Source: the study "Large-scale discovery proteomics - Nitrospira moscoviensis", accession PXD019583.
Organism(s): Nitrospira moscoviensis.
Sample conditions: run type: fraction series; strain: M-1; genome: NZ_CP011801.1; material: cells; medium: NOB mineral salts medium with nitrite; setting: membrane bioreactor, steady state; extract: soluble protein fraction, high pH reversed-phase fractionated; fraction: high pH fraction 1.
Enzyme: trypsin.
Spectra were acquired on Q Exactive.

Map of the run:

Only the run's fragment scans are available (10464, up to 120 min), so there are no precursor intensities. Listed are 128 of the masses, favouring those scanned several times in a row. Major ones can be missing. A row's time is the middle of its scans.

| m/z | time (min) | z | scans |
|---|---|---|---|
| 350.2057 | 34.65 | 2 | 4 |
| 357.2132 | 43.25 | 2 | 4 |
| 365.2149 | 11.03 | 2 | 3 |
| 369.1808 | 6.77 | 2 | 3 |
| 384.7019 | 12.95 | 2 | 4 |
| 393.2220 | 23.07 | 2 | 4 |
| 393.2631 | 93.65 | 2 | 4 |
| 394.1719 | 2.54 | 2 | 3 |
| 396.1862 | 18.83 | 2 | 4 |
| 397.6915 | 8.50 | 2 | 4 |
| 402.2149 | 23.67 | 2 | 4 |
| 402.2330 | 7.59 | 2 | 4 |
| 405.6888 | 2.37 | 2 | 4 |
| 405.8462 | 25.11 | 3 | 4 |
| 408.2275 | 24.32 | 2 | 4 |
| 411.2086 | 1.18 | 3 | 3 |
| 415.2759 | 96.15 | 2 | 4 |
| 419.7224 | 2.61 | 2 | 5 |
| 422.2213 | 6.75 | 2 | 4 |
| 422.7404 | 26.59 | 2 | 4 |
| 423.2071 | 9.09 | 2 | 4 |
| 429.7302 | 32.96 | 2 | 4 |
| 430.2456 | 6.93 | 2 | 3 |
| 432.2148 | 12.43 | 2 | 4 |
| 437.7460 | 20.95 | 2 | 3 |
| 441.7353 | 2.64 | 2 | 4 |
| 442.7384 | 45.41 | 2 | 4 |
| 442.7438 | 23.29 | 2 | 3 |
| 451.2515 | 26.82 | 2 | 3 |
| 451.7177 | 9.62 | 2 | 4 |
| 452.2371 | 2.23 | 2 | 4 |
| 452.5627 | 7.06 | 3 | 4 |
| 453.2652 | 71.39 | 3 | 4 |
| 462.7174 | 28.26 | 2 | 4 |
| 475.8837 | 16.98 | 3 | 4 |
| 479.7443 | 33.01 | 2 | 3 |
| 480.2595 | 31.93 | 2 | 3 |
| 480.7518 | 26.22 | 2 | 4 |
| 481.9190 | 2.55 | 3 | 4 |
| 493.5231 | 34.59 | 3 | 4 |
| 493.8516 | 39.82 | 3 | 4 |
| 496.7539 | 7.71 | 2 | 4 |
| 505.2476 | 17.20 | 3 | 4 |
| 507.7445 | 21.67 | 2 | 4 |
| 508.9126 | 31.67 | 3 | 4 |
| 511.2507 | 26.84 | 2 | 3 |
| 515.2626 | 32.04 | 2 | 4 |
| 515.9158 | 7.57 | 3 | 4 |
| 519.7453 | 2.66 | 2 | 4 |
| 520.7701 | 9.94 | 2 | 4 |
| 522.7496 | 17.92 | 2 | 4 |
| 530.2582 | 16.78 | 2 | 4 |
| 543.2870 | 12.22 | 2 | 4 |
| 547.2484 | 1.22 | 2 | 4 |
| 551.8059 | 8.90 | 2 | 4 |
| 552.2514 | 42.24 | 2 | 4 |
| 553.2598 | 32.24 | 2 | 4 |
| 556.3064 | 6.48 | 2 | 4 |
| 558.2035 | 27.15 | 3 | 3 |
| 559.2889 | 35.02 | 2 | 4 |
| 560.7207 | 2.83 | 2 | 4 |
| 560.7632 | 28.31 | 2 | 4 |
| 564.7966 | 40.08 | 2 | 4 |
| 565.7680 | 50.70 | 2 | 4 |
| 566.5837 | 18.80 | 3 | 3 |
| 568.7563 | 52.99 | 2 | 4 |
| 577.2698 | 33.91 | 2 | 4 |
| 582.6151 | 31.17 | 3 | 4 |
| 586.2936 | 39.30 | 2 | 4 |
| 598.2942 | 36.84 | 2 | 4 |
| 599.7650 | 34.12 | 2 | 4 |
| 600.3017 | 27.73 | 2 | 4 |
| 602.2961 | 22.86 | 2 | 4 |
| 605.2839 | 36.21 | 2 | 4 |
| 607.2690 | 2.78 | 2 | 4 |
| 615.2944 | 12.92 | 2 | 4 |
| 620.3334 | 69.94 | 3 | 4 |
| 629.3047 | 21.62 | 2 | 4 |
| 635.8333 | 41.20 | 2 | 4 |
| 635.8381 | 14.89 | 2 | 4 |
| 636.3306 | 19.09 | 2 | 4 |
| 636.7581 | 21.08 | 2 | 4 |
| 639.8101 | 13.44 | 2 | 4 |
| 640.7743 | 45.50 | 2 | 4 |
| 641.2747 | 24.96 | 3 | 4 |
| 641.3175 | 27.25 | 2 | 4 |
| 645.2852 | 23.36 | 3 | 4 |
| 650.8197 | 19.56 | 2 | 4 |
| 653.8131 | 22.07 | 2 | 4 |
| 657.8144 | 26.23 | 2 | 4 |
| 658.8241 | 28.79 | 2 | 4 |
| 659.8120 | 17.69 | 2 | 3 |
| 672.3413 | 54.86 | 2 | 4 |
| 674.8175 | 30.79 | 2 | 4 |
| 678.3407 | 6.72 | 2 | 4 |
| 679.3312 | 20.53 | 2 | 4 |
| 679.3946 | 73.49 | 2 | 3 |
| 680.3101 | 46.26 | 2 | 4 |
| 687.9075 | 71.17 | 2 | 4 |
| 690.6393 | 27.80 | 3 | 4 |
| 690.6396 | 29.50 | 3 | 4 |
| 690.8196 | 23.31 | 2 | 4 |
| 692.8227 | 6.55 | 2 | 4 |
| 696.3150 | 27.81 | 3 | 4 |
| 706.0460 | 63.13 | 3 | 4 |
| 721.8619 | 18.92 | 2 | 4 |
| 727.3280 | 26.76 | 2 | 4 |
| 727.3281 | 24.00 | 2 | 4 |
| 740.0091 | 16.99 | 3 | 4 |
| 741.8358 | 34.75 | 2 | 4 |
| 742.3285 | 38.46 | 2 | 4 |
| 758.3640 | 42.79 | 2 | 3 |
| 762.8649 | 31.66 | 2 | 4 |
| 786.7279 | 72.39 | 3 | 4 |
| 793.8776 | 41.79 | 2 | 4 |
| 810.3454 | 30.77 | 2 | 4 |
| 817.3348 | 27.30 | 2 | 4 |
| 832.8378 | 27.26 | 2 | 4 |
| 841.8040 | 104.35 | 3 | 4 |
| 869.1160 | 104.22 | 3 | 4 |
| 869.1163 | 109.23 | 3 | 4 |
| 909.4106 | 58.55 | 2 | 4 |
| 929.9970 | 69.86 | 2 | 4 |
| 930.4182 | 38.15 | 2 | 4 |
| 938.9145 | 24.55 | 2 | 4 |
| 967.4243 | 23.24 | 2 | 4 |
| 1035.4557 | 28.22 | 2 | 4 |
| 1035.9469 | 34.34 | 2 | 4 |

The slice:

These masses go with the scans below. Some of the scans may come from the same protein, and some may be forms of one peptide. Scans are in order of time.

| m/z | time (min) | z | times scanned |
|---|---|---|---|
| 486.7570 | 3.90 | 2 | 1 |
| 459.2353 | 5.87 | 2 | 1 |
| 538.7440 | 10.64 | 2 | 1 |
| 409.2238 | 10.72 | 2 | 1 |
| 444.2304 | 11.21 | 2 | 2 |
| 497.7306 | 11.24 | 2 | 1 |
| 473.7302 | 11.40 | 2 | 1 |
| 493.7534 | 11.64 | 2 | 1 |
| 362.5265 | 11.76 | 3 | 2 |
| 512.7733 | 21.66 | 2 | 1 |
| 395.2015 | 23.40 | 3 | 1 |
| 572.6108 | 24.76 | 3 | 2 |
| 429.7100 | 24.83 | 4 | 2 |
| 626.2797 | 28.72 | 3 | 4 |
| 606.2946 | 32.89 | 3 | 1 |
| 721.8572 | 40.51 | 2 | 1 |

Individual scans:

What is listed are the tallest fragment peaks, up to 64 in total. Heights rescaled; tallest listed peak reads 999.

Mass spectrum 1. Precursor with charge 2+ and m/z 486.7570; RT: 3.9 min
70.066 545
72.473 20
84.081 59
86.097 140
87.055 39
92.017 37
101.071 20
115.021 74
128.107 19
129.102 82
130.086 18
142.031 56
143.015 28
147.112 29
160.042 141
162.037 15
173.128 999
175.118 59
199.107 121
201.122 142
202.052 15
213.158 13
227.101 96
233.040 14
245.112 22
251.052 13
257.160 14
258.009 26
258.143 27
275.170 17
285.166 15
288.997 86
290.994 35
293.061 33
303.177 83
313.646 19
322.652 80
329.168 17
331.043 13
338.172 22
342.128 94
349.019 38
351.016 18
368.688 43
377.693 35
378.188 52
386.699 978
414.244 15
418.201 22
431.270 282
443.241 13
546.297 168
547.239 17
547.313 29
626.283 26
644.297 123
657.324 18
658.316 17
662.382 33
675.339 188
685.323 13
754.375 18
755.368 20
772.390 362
Top candidate: SLPEDQRK (confidence 95%)
From: Isocitrate dehydrogenase [NADP] (idh, A0A0K2G8E9)
Peaks accounted for: 147.112 y1 | 431.270 y3 | 546.297 y4 | 675.339 y5 | 338.172 y5(2+) | 772.390 y6 | 386.699 y6(2+) | 443.241 y7(2+) | 201.122 b2 | 129.102 y1-18 | 130.086 y1-17 | 414.244 y3-17 | 657.324 y5-18 | 658.316 y5-17 | 329.168 y5-18(2+) | 754.375 y6-18 | 755.368 y6-17 | 377.693 y6-18(2+) | 378.188 y6-17(2+) | 173.128 a2 | 199.107 internal PE-28 | 227.101 internal PE | 285.166 internal QR | 342.128 internal PED | 626.283 internal PEDQR | 70.066 immonium P | 84.081 immonium K-17 | 86.097 immonium L/I | 101.071 immonium Q

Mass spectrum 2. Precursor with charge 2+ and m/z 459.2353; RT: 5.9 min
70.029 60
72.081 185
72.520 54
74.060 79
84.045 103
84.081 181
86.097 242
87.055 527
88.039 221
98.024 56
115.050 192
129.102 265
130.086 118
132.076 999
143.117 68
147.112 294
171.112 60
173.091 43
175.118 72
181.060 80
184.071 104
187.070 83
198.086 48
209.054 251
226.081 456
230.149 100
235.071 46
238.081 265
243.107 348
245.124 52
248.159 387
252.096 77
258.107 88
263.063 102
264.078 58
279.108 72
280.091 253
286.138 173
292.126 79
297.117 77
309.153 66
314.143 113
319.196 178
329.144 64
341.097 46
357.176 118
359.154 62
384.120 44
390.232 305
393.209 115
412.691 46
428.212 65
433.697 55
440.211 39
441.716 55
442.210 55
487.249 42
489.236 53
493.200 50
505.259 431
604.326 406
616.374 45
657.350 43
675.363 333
Top candidate: NQAVDAATK (confidence 99%)
From: HEAT repeat domain-containing protein (NITMOv2_4500, A0A0K2GJ22)
Peaks accounted for: 147.112 y1 | 248.159 y2 | 319.196 y3 | 390.232 y4 | 505.259 y5 | 604.326 y6 | 675.363 y7 | 243.107 b2 | 314.143 b3 | 129.102 y1-18 | 130.086 y1-17 | 230.149 y2-18 | 487.249 y5-18 | 657.350 y7-18 | 393.209 y8-18(2+) | 226.081 b2-17 | 297.117 b3-17 | 87.055 a1 | 143.117 internal AV-28 | 171.112 internal AV | 173.091 internal AT | 187.070 internal DA | 258.107 internal DAA | 286.138 internal AVD | 357.176 internal AVDA | 359.154 internal DAAT | 72.081 immonium V | 74.060 immonium T | 84.045 immonium Q-17 | 84.081 immonium K-17 | 88.039 immonium D

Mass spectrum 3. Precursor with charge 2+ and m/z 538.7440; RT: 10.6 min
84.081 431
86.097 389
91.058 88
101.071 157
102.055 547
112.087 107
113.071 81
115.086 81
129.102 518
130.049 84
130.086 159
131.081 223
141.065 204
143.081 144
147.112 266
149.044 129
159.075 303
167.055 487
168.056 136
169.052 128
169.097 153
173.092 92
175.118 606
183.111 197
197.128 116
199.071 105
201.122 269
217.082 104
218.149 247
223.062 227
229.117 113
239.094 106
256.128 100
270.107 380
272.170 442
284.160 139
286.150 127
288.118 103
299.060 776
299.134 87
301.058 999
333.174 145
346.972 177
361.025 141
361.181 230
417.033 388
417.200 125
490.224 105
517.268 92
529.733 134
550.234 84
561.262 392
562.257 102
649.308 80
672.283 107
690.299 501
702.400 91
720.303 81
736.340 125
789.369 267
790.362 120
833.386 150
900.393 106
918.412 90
Top candidate: ASEVEAEGER (confidence 99%)
From: HEAT repeat domain-containing protein (NITMOv2_4500, A0A0K2GJ22)
Peaks accounted for: 175.118 y1 | 361.181 y3 | 490.224 y4 | 561.262 y5 | 690.299 y6 | 789.369 y7 | 918.412 y8 | 159.075 b2 | 288.118 b3 | 286.150 y2-18 | 900.393 y8-18 | 141.065 b2-18 | 270.107 b3-18 | 131.081 a2 | 529.733 p-18(2+) | 102.055 immonium E | 112.087 immonium R-17

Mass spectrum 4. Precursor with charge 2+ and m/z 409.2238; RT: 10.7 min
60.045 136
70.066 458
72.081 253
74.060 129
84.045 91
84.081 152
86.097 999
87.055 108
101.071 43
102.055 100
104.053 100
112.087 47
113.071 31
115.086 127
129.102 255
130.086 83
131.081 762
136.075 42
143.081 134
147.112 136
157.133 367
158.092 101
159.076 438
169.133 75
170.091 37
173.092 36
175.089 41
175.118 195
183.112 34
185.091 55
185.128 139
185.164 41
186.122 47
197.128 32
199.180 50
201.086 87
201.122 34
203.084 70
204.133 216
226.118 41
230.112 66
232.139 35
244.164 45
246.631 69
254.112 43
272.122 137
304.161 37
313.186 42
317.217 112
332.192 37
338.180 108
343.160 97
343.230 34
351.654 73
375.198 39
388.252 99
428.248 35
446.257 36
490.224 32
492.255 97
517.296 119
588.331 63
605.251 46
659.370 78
Top candidate: SAAAEALGK (confidence 99%)
From: HEAT repeat domain-containing protein (NITMOv2_4500, A0A0K2GJ22)
Peaks accounted for: 147.112 y1 | 204.133 y2 | 317.217 y3 | 388.252 y4 | 517.296 y5 | 588.331 y6 | 659.370 y7 | 159.076 b2 | 230.112 b3 | 129.102 y1-18 | 130.086 y1-17 | 186.122 y2-18 | 60.045 a1 | 131.081 a2 | 115.086 internal AA-28 | 143.081 internal AA | 157.133 internal AL-28 | 173.092 internal AE-28 | 185.128 internal AL | 201.086 internal AE | 254.112 internal AAE-18 | 272.122 internal AAE | 343.160 internal AAAE | 84.045 immonium E-18 | 84.081 immonium K-17 | 86.097 immonium L/I | 102.055 immonium E

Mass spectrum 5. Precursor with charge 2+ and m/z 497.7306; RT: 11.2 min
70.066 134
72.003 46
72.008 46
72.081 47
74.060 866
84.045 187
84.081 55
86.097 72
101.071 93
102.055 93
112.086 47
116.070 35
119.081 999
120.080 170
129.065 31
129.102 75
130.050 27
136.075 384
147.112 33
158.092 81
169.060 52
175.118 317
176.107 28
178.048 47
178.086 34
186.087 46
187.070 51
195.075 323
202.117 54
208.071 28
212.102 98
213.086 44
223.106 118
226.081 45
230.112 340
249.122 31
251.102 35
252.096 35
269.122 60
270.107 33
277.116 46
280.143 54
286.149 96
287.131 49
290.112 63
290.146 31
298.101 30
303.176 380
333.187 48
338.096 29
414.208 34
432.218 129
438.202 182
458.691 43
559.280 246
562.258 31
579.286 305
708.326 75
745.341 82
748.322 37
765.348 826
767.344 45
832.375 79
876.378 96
Top candidate: TQGEFEQR (confidence 99%)
From: Pyruvate decarboxylase (cfp, A0A0K2GF34)
Peaks accounted for: 175.118 y1 | 303.176 y2 | 432.218 y3 | 579.286 y4 | 290.146 y4(2+) | 708.326 y5 | 765.348 y6 | 230.112 b2 | 287.131 b3 | 158.092 y1-17 | 286.149 y2-17 | 414.208 y3-18 | 562.258 y4-17 | 748.322 y6-17 | 876.378 y7-17 | 438.202 y7-18(2+) | 212.102 b2-18 | 213.086 b2-17 | 269.122 b3-18 | 270.107 b3-17 | 74.060 a1 | 202.117 a2 | 169.060 internal GE-18 | 186.087 internal QG | 187.070 internal GE | 249.122 internal EF-28 | 277.116 internal EF | 84.045 immonium E-18 | 101.071 immonium Q | 102.055 immonium E | 112.086 immonium R-17 | 120.080 immonium F
Another precursor seems to contribute: YSGEPETGR, charge 2, m/z 498.22; its peaks: 251.102 b2 | 333.187 y3 | 559.280 y5 | 745.341 y7 | 832.375 y8

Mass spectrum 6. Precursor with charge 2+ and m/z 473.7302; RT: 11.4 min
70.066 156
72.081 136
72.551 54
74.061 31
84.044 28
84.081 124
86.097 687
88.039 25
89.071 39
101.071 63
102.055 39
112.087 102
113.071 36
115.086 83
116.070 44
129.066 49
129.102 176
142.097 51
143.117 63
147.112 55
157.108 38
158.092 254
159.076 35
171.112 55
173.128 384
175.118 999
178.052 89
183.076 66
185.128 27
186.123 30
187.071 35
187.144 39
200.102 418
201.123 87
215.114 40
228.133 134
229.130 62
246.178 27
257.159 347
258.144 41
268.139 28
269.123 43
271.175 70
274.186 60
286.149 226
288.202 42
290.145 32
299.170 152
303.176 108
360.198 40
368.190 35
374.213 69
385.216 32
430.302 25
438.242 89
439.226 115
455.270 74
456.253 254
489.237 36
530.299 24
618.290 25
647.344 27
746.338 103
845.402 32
Top candidate: SLGAEEGAGR (confidence 99%)
From: Acetoacetate metabolism regulatory protein AtoC (atoC, A0A0K2GEA7)
Peaks accounted for: 175.118 y1 | 303.176 y3 | 360.198 y4 | 489.237 y5 | 746.338 y8 | 201.123 b2 | 258.144 b3 | 157.108 y1-18 | 158.092 y1-17 | 215.114 y2-17 | 286.149 y3-17 | 173.128 a2 | 101.071 internal GA-28 | 129.066 internal GA | 143.117 internal LG-28 | 159.076 internal EG-28 | 171.112 internal LG | 187.071 internal EG | 84.044 immonium E-18 | 86.097 immonium L/I | 102.055 immonium E | 112.087 immonium R-17

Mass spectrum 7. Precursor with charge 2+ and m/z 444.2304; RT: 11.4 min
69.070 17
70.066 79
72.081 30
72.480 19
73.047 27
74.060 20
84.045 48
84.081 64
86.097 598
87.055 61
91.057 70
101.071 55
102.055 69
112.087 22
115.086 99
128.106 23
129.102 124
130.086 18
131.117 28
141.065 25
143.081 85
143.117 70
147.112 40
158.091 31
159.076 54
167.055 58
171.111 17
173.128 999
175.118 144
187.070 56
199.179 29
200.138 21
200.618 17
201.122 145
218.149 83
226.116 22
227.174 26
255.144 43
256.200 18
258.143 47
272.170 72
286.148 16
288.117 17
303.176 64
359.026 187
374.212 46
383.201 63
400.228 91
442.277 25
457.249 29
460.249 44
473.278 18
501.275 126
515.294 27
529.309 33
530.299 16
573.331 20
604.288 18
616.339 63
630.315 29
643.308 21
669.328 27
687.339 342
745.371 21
Top candidate: SLGETPQR (confidence 99%)
From: GTP cyclohydrolase 1 (folE, A0A0K2GHX1)
Peaks accounted for: 175.118 y1 | 303.176 y2 | 400.228 y3 | 501.275 y4 | 630.315 y5 | 687.339 y6 | 201.122 b2 | 258.143 b3 | 158.091 y1-17 | 286.148 y2-17 | 383.201 y3-17 | 669.328 y6-18 | 173.128 a2 | 143.117 internal LG-28 | 159.076 internal GE-28 | 171.111 internal LG | 187.070 internal GE | 226.116 internal PQ | 288.117 internal GET | 70.066 immonium P | 74.060 immonium T | 84.045 immonium E-18 | 86.097 immonium L/I | 101.071 immonium Q | 102.055 immonium E | 112.087 immonium R-17

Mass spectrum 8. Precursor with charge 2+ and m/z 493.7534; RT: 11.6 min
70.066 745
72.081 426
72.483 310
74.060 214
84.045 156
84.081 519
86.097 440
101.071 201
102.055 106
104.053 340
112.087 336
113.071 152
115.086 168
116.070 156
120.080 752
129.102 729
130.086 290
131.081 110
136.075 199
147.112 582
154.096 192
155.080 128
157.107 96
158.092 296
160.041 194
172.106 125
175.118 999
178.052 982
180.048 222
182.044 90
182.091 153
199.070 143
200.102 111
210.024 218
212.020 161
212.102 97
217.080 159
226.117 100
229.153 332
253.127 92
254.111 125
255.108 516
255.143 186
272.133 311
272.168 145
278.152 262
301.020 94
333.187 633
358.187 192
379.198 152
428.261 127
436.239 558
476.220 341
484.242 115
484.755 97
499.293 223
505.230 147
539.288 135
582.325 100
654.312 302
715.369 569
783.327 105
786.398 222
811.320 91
Top candidate: DRPLGDTGR (confidence 99%)
From: HEAT repeat domain-containing protein (NITMOv2_4500, A0A0K2GJ22)
Peaks accounted for: 175.118 y1 | 333.187 y3 | 505.230 y5 | 715.369 y7 | 358.187 y7(2+) | 436.239 y8(2+) | 272.133 b2 | 539.288 b5 | 654.312 b6 | 157.107 y1-18 | 158.092 y1-17 | 255.108 b2-17 | 484.755 p-18(2+) | 70.066 immonium P | 74.060 immonium T | 86.097 immonium L/I | 112.087 immonium R-17

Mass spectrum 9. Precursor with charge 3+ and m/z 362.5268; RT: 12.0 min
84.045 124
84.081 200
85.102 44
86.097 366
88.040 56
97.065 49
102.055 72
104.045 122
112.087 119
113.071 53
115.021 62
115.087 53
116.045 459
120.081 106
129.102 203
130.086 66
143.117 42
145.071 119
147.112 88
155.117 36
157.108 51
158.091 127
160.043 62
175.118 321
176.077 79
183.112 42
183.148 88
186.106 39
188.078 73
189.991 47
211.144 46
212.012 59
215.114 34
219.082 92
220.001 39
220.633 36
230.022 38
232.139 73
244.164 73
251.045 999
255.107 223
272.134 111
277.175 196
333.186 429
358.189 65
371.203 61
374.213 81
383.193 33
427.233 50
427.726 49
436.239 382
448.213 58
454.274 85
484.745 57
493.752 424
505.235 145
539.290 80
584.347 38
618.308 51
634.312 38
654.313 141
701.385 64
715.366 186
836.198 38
Relative to scan 8, this peptide measures about 99.07 Da heavier. The peaks in common include that scan's y1, y3, y5, y7, y7(2+) and y8(2+). Shifted by that mass: scan 8's b2 to 371.203 (b3 here).
Top candidate: VDRPLGDTGR (confidence 99%)
From: HEAT repeat domain-containing protein (NITMOv2_4500, A0A0K2GJ22)
Peaks accounted for: 175.118 y1 | 232.139 y2 | 333.186 y3 | 448.213 y4 | 505.235 y5 | 715.366 y7 | 358.189 y7(2+) | 436.239 y8(2+) | 493.752 y9(2+) | 371.203 b3 | 186.106 b3(2+) | 157.108 y1-18 | 158.091 y1-17 | 215.114 y2-17 | 427.233 y8-18(2+) | 484.745 y9-18(2+) | 383.193 internal PLGD | 86.097 immonium L/I | 88.040 immonium D | 112.087 immonium R-17

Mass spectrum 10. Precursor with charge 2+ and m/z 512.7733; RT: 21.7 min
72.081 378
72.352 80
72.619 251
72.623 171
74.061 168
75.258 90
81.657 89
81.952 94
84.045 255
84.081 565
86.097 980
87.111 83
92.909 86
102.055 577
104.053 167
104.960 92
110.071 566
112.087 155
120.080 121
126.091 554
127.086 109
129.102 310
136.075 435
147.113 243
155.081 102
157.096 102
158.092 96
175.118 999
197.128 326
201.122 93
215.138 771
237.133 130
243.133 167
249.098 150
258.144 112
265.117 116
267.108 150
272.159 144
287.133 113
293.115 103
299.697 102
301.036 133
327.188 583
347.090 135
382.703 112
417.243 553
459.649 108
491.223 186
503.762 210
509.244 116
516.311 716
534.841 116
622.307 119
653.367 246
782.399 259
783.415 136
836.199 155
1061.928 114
Top candidate: ELEHVIER (confidence 98%)
From: Acetoacetate metabolism regulatory protein AtoC (atoC, A0A0K2GEA7)
Peaks accounted for: 175.118 y1 | 417.243 y3 | 516.311 y4 | 653.367 y5 | 327.188 y5(2+) | 243.133 b2 | 158.092 y1-17 | 287.133 y2-17 | 382.703 y6-18(2+) | 491.223 b4-18 | 102.055 a1 | 215.138 a2 | 503.762 p-18(2+) | 237.133 internal HV | 249.098 internal EH-18 | 267.108 internal EH | 72.081 immonium V | 84.045 immonium E-18 | 86.097 immonium L/I | 110.071 immonium H | 112.087 immonium R-17

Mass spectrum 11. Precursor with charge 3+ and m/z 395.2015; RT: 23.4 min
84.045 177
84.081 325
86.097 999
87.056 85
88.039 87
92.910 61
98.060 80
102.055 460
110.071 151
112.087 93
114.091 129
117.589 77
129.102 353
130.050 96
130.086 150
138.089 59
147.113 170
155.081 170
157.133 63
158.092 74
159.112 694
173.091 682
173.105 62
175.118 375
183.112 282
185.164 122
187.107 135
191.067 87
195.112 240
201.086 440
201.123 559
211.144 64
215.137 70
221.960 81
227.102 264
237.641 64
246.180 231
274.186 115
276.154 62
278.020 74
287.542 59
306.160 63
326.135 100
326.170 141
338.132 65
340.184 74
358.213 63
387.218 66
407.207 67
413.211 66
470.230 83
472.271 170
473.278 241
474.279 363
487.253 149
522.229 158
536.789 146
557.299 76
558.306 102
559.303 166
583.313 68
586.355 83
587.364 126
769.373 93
Top candidate: SVEVDALGHEK (confidence 95%)
From: Penicillin-binding protein 2 (mrdA, A0A0K2G8K4)
Peaks accounted for: 147.113 y1 | 276.154 y2 | 413.211 y3 | 470.230 y4 | 583.313 y5 | 769.373 y7 | 187.107 b2 | 129.102 y1-18 | 130.086 y1-17 | 227.102 y4-17(2+) | 159.112 a2 | 84.045 immonium E-18 | 84.081 immonium K-17 | 86.097 immonium L/I | 88.039 immonium D | 102.055 immonium E | 110.071 immonium H

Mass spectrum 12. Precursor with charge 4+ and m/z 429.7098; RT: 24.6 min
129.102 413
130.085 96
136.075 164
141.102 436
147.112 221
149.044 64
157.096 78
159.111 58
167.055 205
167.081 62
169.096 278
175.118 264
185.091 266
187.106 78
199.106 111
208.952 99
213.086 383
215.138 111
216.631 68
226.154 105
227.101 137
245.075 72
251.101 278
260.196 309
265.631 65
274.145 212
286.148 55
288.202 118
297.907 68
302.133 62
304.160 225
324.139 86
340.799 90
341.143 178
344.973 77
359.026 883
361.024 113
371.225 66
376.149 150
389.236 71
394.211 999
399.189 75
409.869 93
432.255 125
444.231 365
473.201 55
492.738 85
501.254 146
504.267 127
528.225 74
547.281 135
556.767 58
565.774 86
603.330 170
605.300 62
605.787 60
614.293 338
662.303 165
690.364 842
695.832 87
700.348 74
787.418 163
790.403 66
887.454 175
Top candidate: LPDYPENPKDDKER (confidence 99%)
From: Isocitrate dehydrogenase [NADP] (idh, A0A0K2G8E9)
Peaks accounted for: 175.118 y1 | 304.160 y2 | 432.255 y3 | 216.631 y3(2+) | 547.281 y4 | 274.145 y4(2+) | 662.303 y5 | 790.403 y6 | 887.454 y7 | 444.231 y7(2+) | 501.254 y8(2+) | 565.774 y9(2+) | 409.869 y10(3+) | 695.832 y11(2+) | 286.148 y2-18 | 265.631 y4-17(2+) | 492.738 y8-17(2+) | 556.767 y9-18(2+) | 605.300 y10-18(2+) | 605.787 y10-17(2+) | 341.143 internal PEN | 376.149 internal PDY | 473.201 internal PDYP | 136.075 immonium Y

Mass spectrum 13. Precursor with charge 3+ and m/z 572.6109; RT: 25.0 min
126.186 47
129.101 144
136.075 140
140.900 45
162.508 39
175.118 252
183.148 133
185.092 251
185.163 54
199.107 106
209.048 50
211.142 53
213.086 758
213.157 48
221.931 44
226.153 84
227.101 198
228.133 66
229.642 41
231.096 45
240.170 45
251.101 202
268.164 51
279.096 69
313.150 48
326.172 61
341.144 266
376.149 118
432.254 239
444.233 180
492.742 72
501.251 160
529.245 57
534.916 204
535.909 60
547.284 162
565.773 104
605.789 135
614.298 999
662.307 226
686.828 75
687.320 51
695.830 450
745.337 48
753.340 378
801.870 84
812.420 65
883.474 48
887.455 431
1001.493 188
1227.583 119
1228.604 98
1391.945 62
The same neutral mass as scan 12, at another charge and at about the same time. Shared peaks include scan 12's y3, y4, y5, y7, y7(2+), y8(2+), y9(2+) and y11(2+).
Top candidate: LPDYPENPKDDKER (confidence 99%)
From: Isocitrate dehydrogenase [NADP] (idh, A0A0K2G8E9)
Peaks accounted for: 175.118 y1 | 432.254 y3 | 547.284 y4 | 662.307 y5 | 887.455 y7 | 444.233 y7(2+) | 1001.493 y8 | 501.251 y8(2+) | 565.773 y9(2+) | 1227.583 y10 | 614.298 y10(2+) | 695.830 y11(2+) | 753.340 y12(2+) | 801.870 y13(2+) | 534.916 y13(3+) | 211.142 b2 | 326.172 b3 | 492.742 y8-17(2+) | 605.789 y10-17(2+) | 686.828 y11-18(2+) | 687.320 y11-17(2+) | 183.148 a2 | 185.092 internal PD-28 | 199.107 internal PE-28 | 213.086 internal PD | 226.153 internal PK | 227.101 internal PE | 251.101 internal DY-28 | 279.096 internal DY | 341.144 internal PEN | 376.149 internal PDY | 136.075 immonium Y

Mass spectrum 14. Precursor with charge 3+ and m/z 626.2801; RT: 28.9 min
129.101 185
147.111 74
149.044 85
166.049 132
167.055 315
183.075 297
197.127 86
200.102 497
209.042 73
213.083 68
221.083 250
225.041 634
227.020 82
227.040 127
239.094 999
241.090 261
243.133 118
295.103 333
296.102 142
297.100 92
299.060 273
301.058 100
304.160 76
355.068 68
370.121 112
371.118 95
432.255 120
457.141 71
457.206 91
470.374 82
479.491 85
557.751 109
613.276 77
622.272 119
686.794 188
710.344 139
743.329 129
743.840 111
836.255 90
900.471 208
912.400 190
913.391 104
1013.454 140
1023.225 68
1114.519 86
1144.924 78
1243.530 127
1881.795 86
Top candidate: no reliable match

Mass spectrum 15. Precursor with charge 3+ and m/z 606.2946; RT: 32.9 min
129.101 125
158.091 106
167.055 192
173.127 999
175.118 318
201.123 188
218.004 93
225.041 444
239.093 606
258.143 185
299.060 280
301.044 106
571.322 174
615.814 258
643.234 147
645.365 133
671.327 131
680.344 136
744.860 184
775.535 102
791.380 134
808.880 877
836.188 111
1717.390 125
Relative to scan 6, this peptide measures about 870.42 Da heavier. Shared peaks include that scan's b2, b3 and y1.
Top candidate: SLGAEEGAGREDGSLAAAR (confidence 90%)
From: Acetoacetate metabolism regulatory protein AtoC (atoC, A0A0K2GEA7)
Peaks accounted for: 175.118 y1 | 645.365 y7 | 615.814 y13(2+) | 680.344 y14(2+) | 744.860 y15(2+) | 808.880 y17(2+) | 201.123 b2 | 258.143 b3 | 158.091 y1-17 | 571.322 y6-17 | 671.327 y14-18(2+) | 173.127 a2

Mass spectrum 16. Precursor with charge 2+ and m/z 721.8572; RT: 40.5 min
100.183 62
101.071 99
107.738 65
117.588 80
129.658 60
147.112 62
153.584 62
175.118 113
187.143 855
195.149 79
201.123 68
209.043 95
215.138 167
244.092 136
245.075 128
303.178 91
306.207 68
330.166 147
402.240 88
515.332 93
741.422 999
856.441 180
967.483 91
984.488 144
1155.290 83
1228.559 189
Top candidate: TLDEQDPELVQR (confidence 99%)
From: HEAT repeat domain-containing protein (NITMOv2_2020, A0A0K2GCX6)
Peaks accounted for: 175.118 y1 | 303.178 y2 | 402.240 y3 | 515.332 y4 | 741.422 y6 | 856.441 y7 | 1228.559 y10 | 215.138 b2 | 330.166 b3 | 967.483 y8-17 | 187.143 a2 | 244.092 internal QD | 245.075 internal DE | 101.071 immonium Q

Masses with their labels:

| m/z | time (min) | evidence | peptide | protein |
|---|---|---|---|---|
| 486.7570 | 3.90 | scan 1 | SLPEDQRK | idh |
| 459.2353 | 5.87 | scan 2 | NQAVDAATK | HEAT repeat domain-containing protein (A0A0K2GJ22) |
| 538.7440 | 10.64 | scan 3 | ASEVEAEGER | HEAT repeat domain-containing protein (A0A0K2GJ22) |
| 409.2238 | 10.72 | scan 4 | SAAAEALGK | HEAT repeat domain-containing protein (A0A0K2GJ22) |
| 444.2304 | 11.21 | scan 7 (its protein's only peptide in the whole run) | SLGETPQR | folE (rests on one peptide) |
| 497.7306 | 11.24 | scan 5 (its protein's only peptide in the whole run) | TQGEFEQR | cfp (rests on one peptide) |
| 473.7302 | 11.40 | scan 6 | SLGAEEGAGR | atoC |
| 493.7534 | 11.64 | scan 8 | DRPLGDTGR | HEAT repeat domain-containing protein (A0A0K2GJ22) |
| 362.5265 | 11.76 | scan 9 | VDRPLGDTGR | HEAT repeat domain-containing protein (A0A0K2GJ22) |
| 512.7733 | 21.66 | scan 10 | ELEHVIER | atoC |
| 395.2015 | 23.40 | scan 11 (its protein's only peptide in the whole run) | SVEVDALGHEK | mrdA (rests on one peptide) |
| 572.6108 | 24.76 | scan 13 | LPDYPENPKDDKER | idh |
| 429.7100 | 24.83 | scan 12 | LPDYPENPKDDKER | idh |
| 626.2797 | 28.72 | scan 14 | not assigned | - |
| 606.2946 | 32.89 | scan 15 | SLGAEEGAGREDGSLAAAR | atoC |
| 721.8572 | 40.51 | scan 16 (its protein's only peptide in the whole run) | TLDEQDPELVQR | HEAT repeat domain-containing protein (A0A0K2GCX6) (rests on one peptide) |

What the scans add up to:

- Scans 1, 12 and 13: 2 peptides of Isocitrate dehydrogenase [NADP] (idh, A0A0K2G8E9). These scans cover residues 108-121 and 307-314 of its 743 residues.
- Scans 2, 3, 4, 8 and 9: 5 peptides of HEAT repeat domain-containing protein (NITMOv2_4500, A0A0K2GJ22). These scans cover residues 83-91, 144-152, 378-387 and 434-443 of its 454 residues.
- Scans 6, 10 and 15: 3 peptides of Acetoacetate metabolism regulatory protein AtoC (atoC, A0A0K2GEA7). These scans cover residues 363-370 and 391-409 of its 458 residues.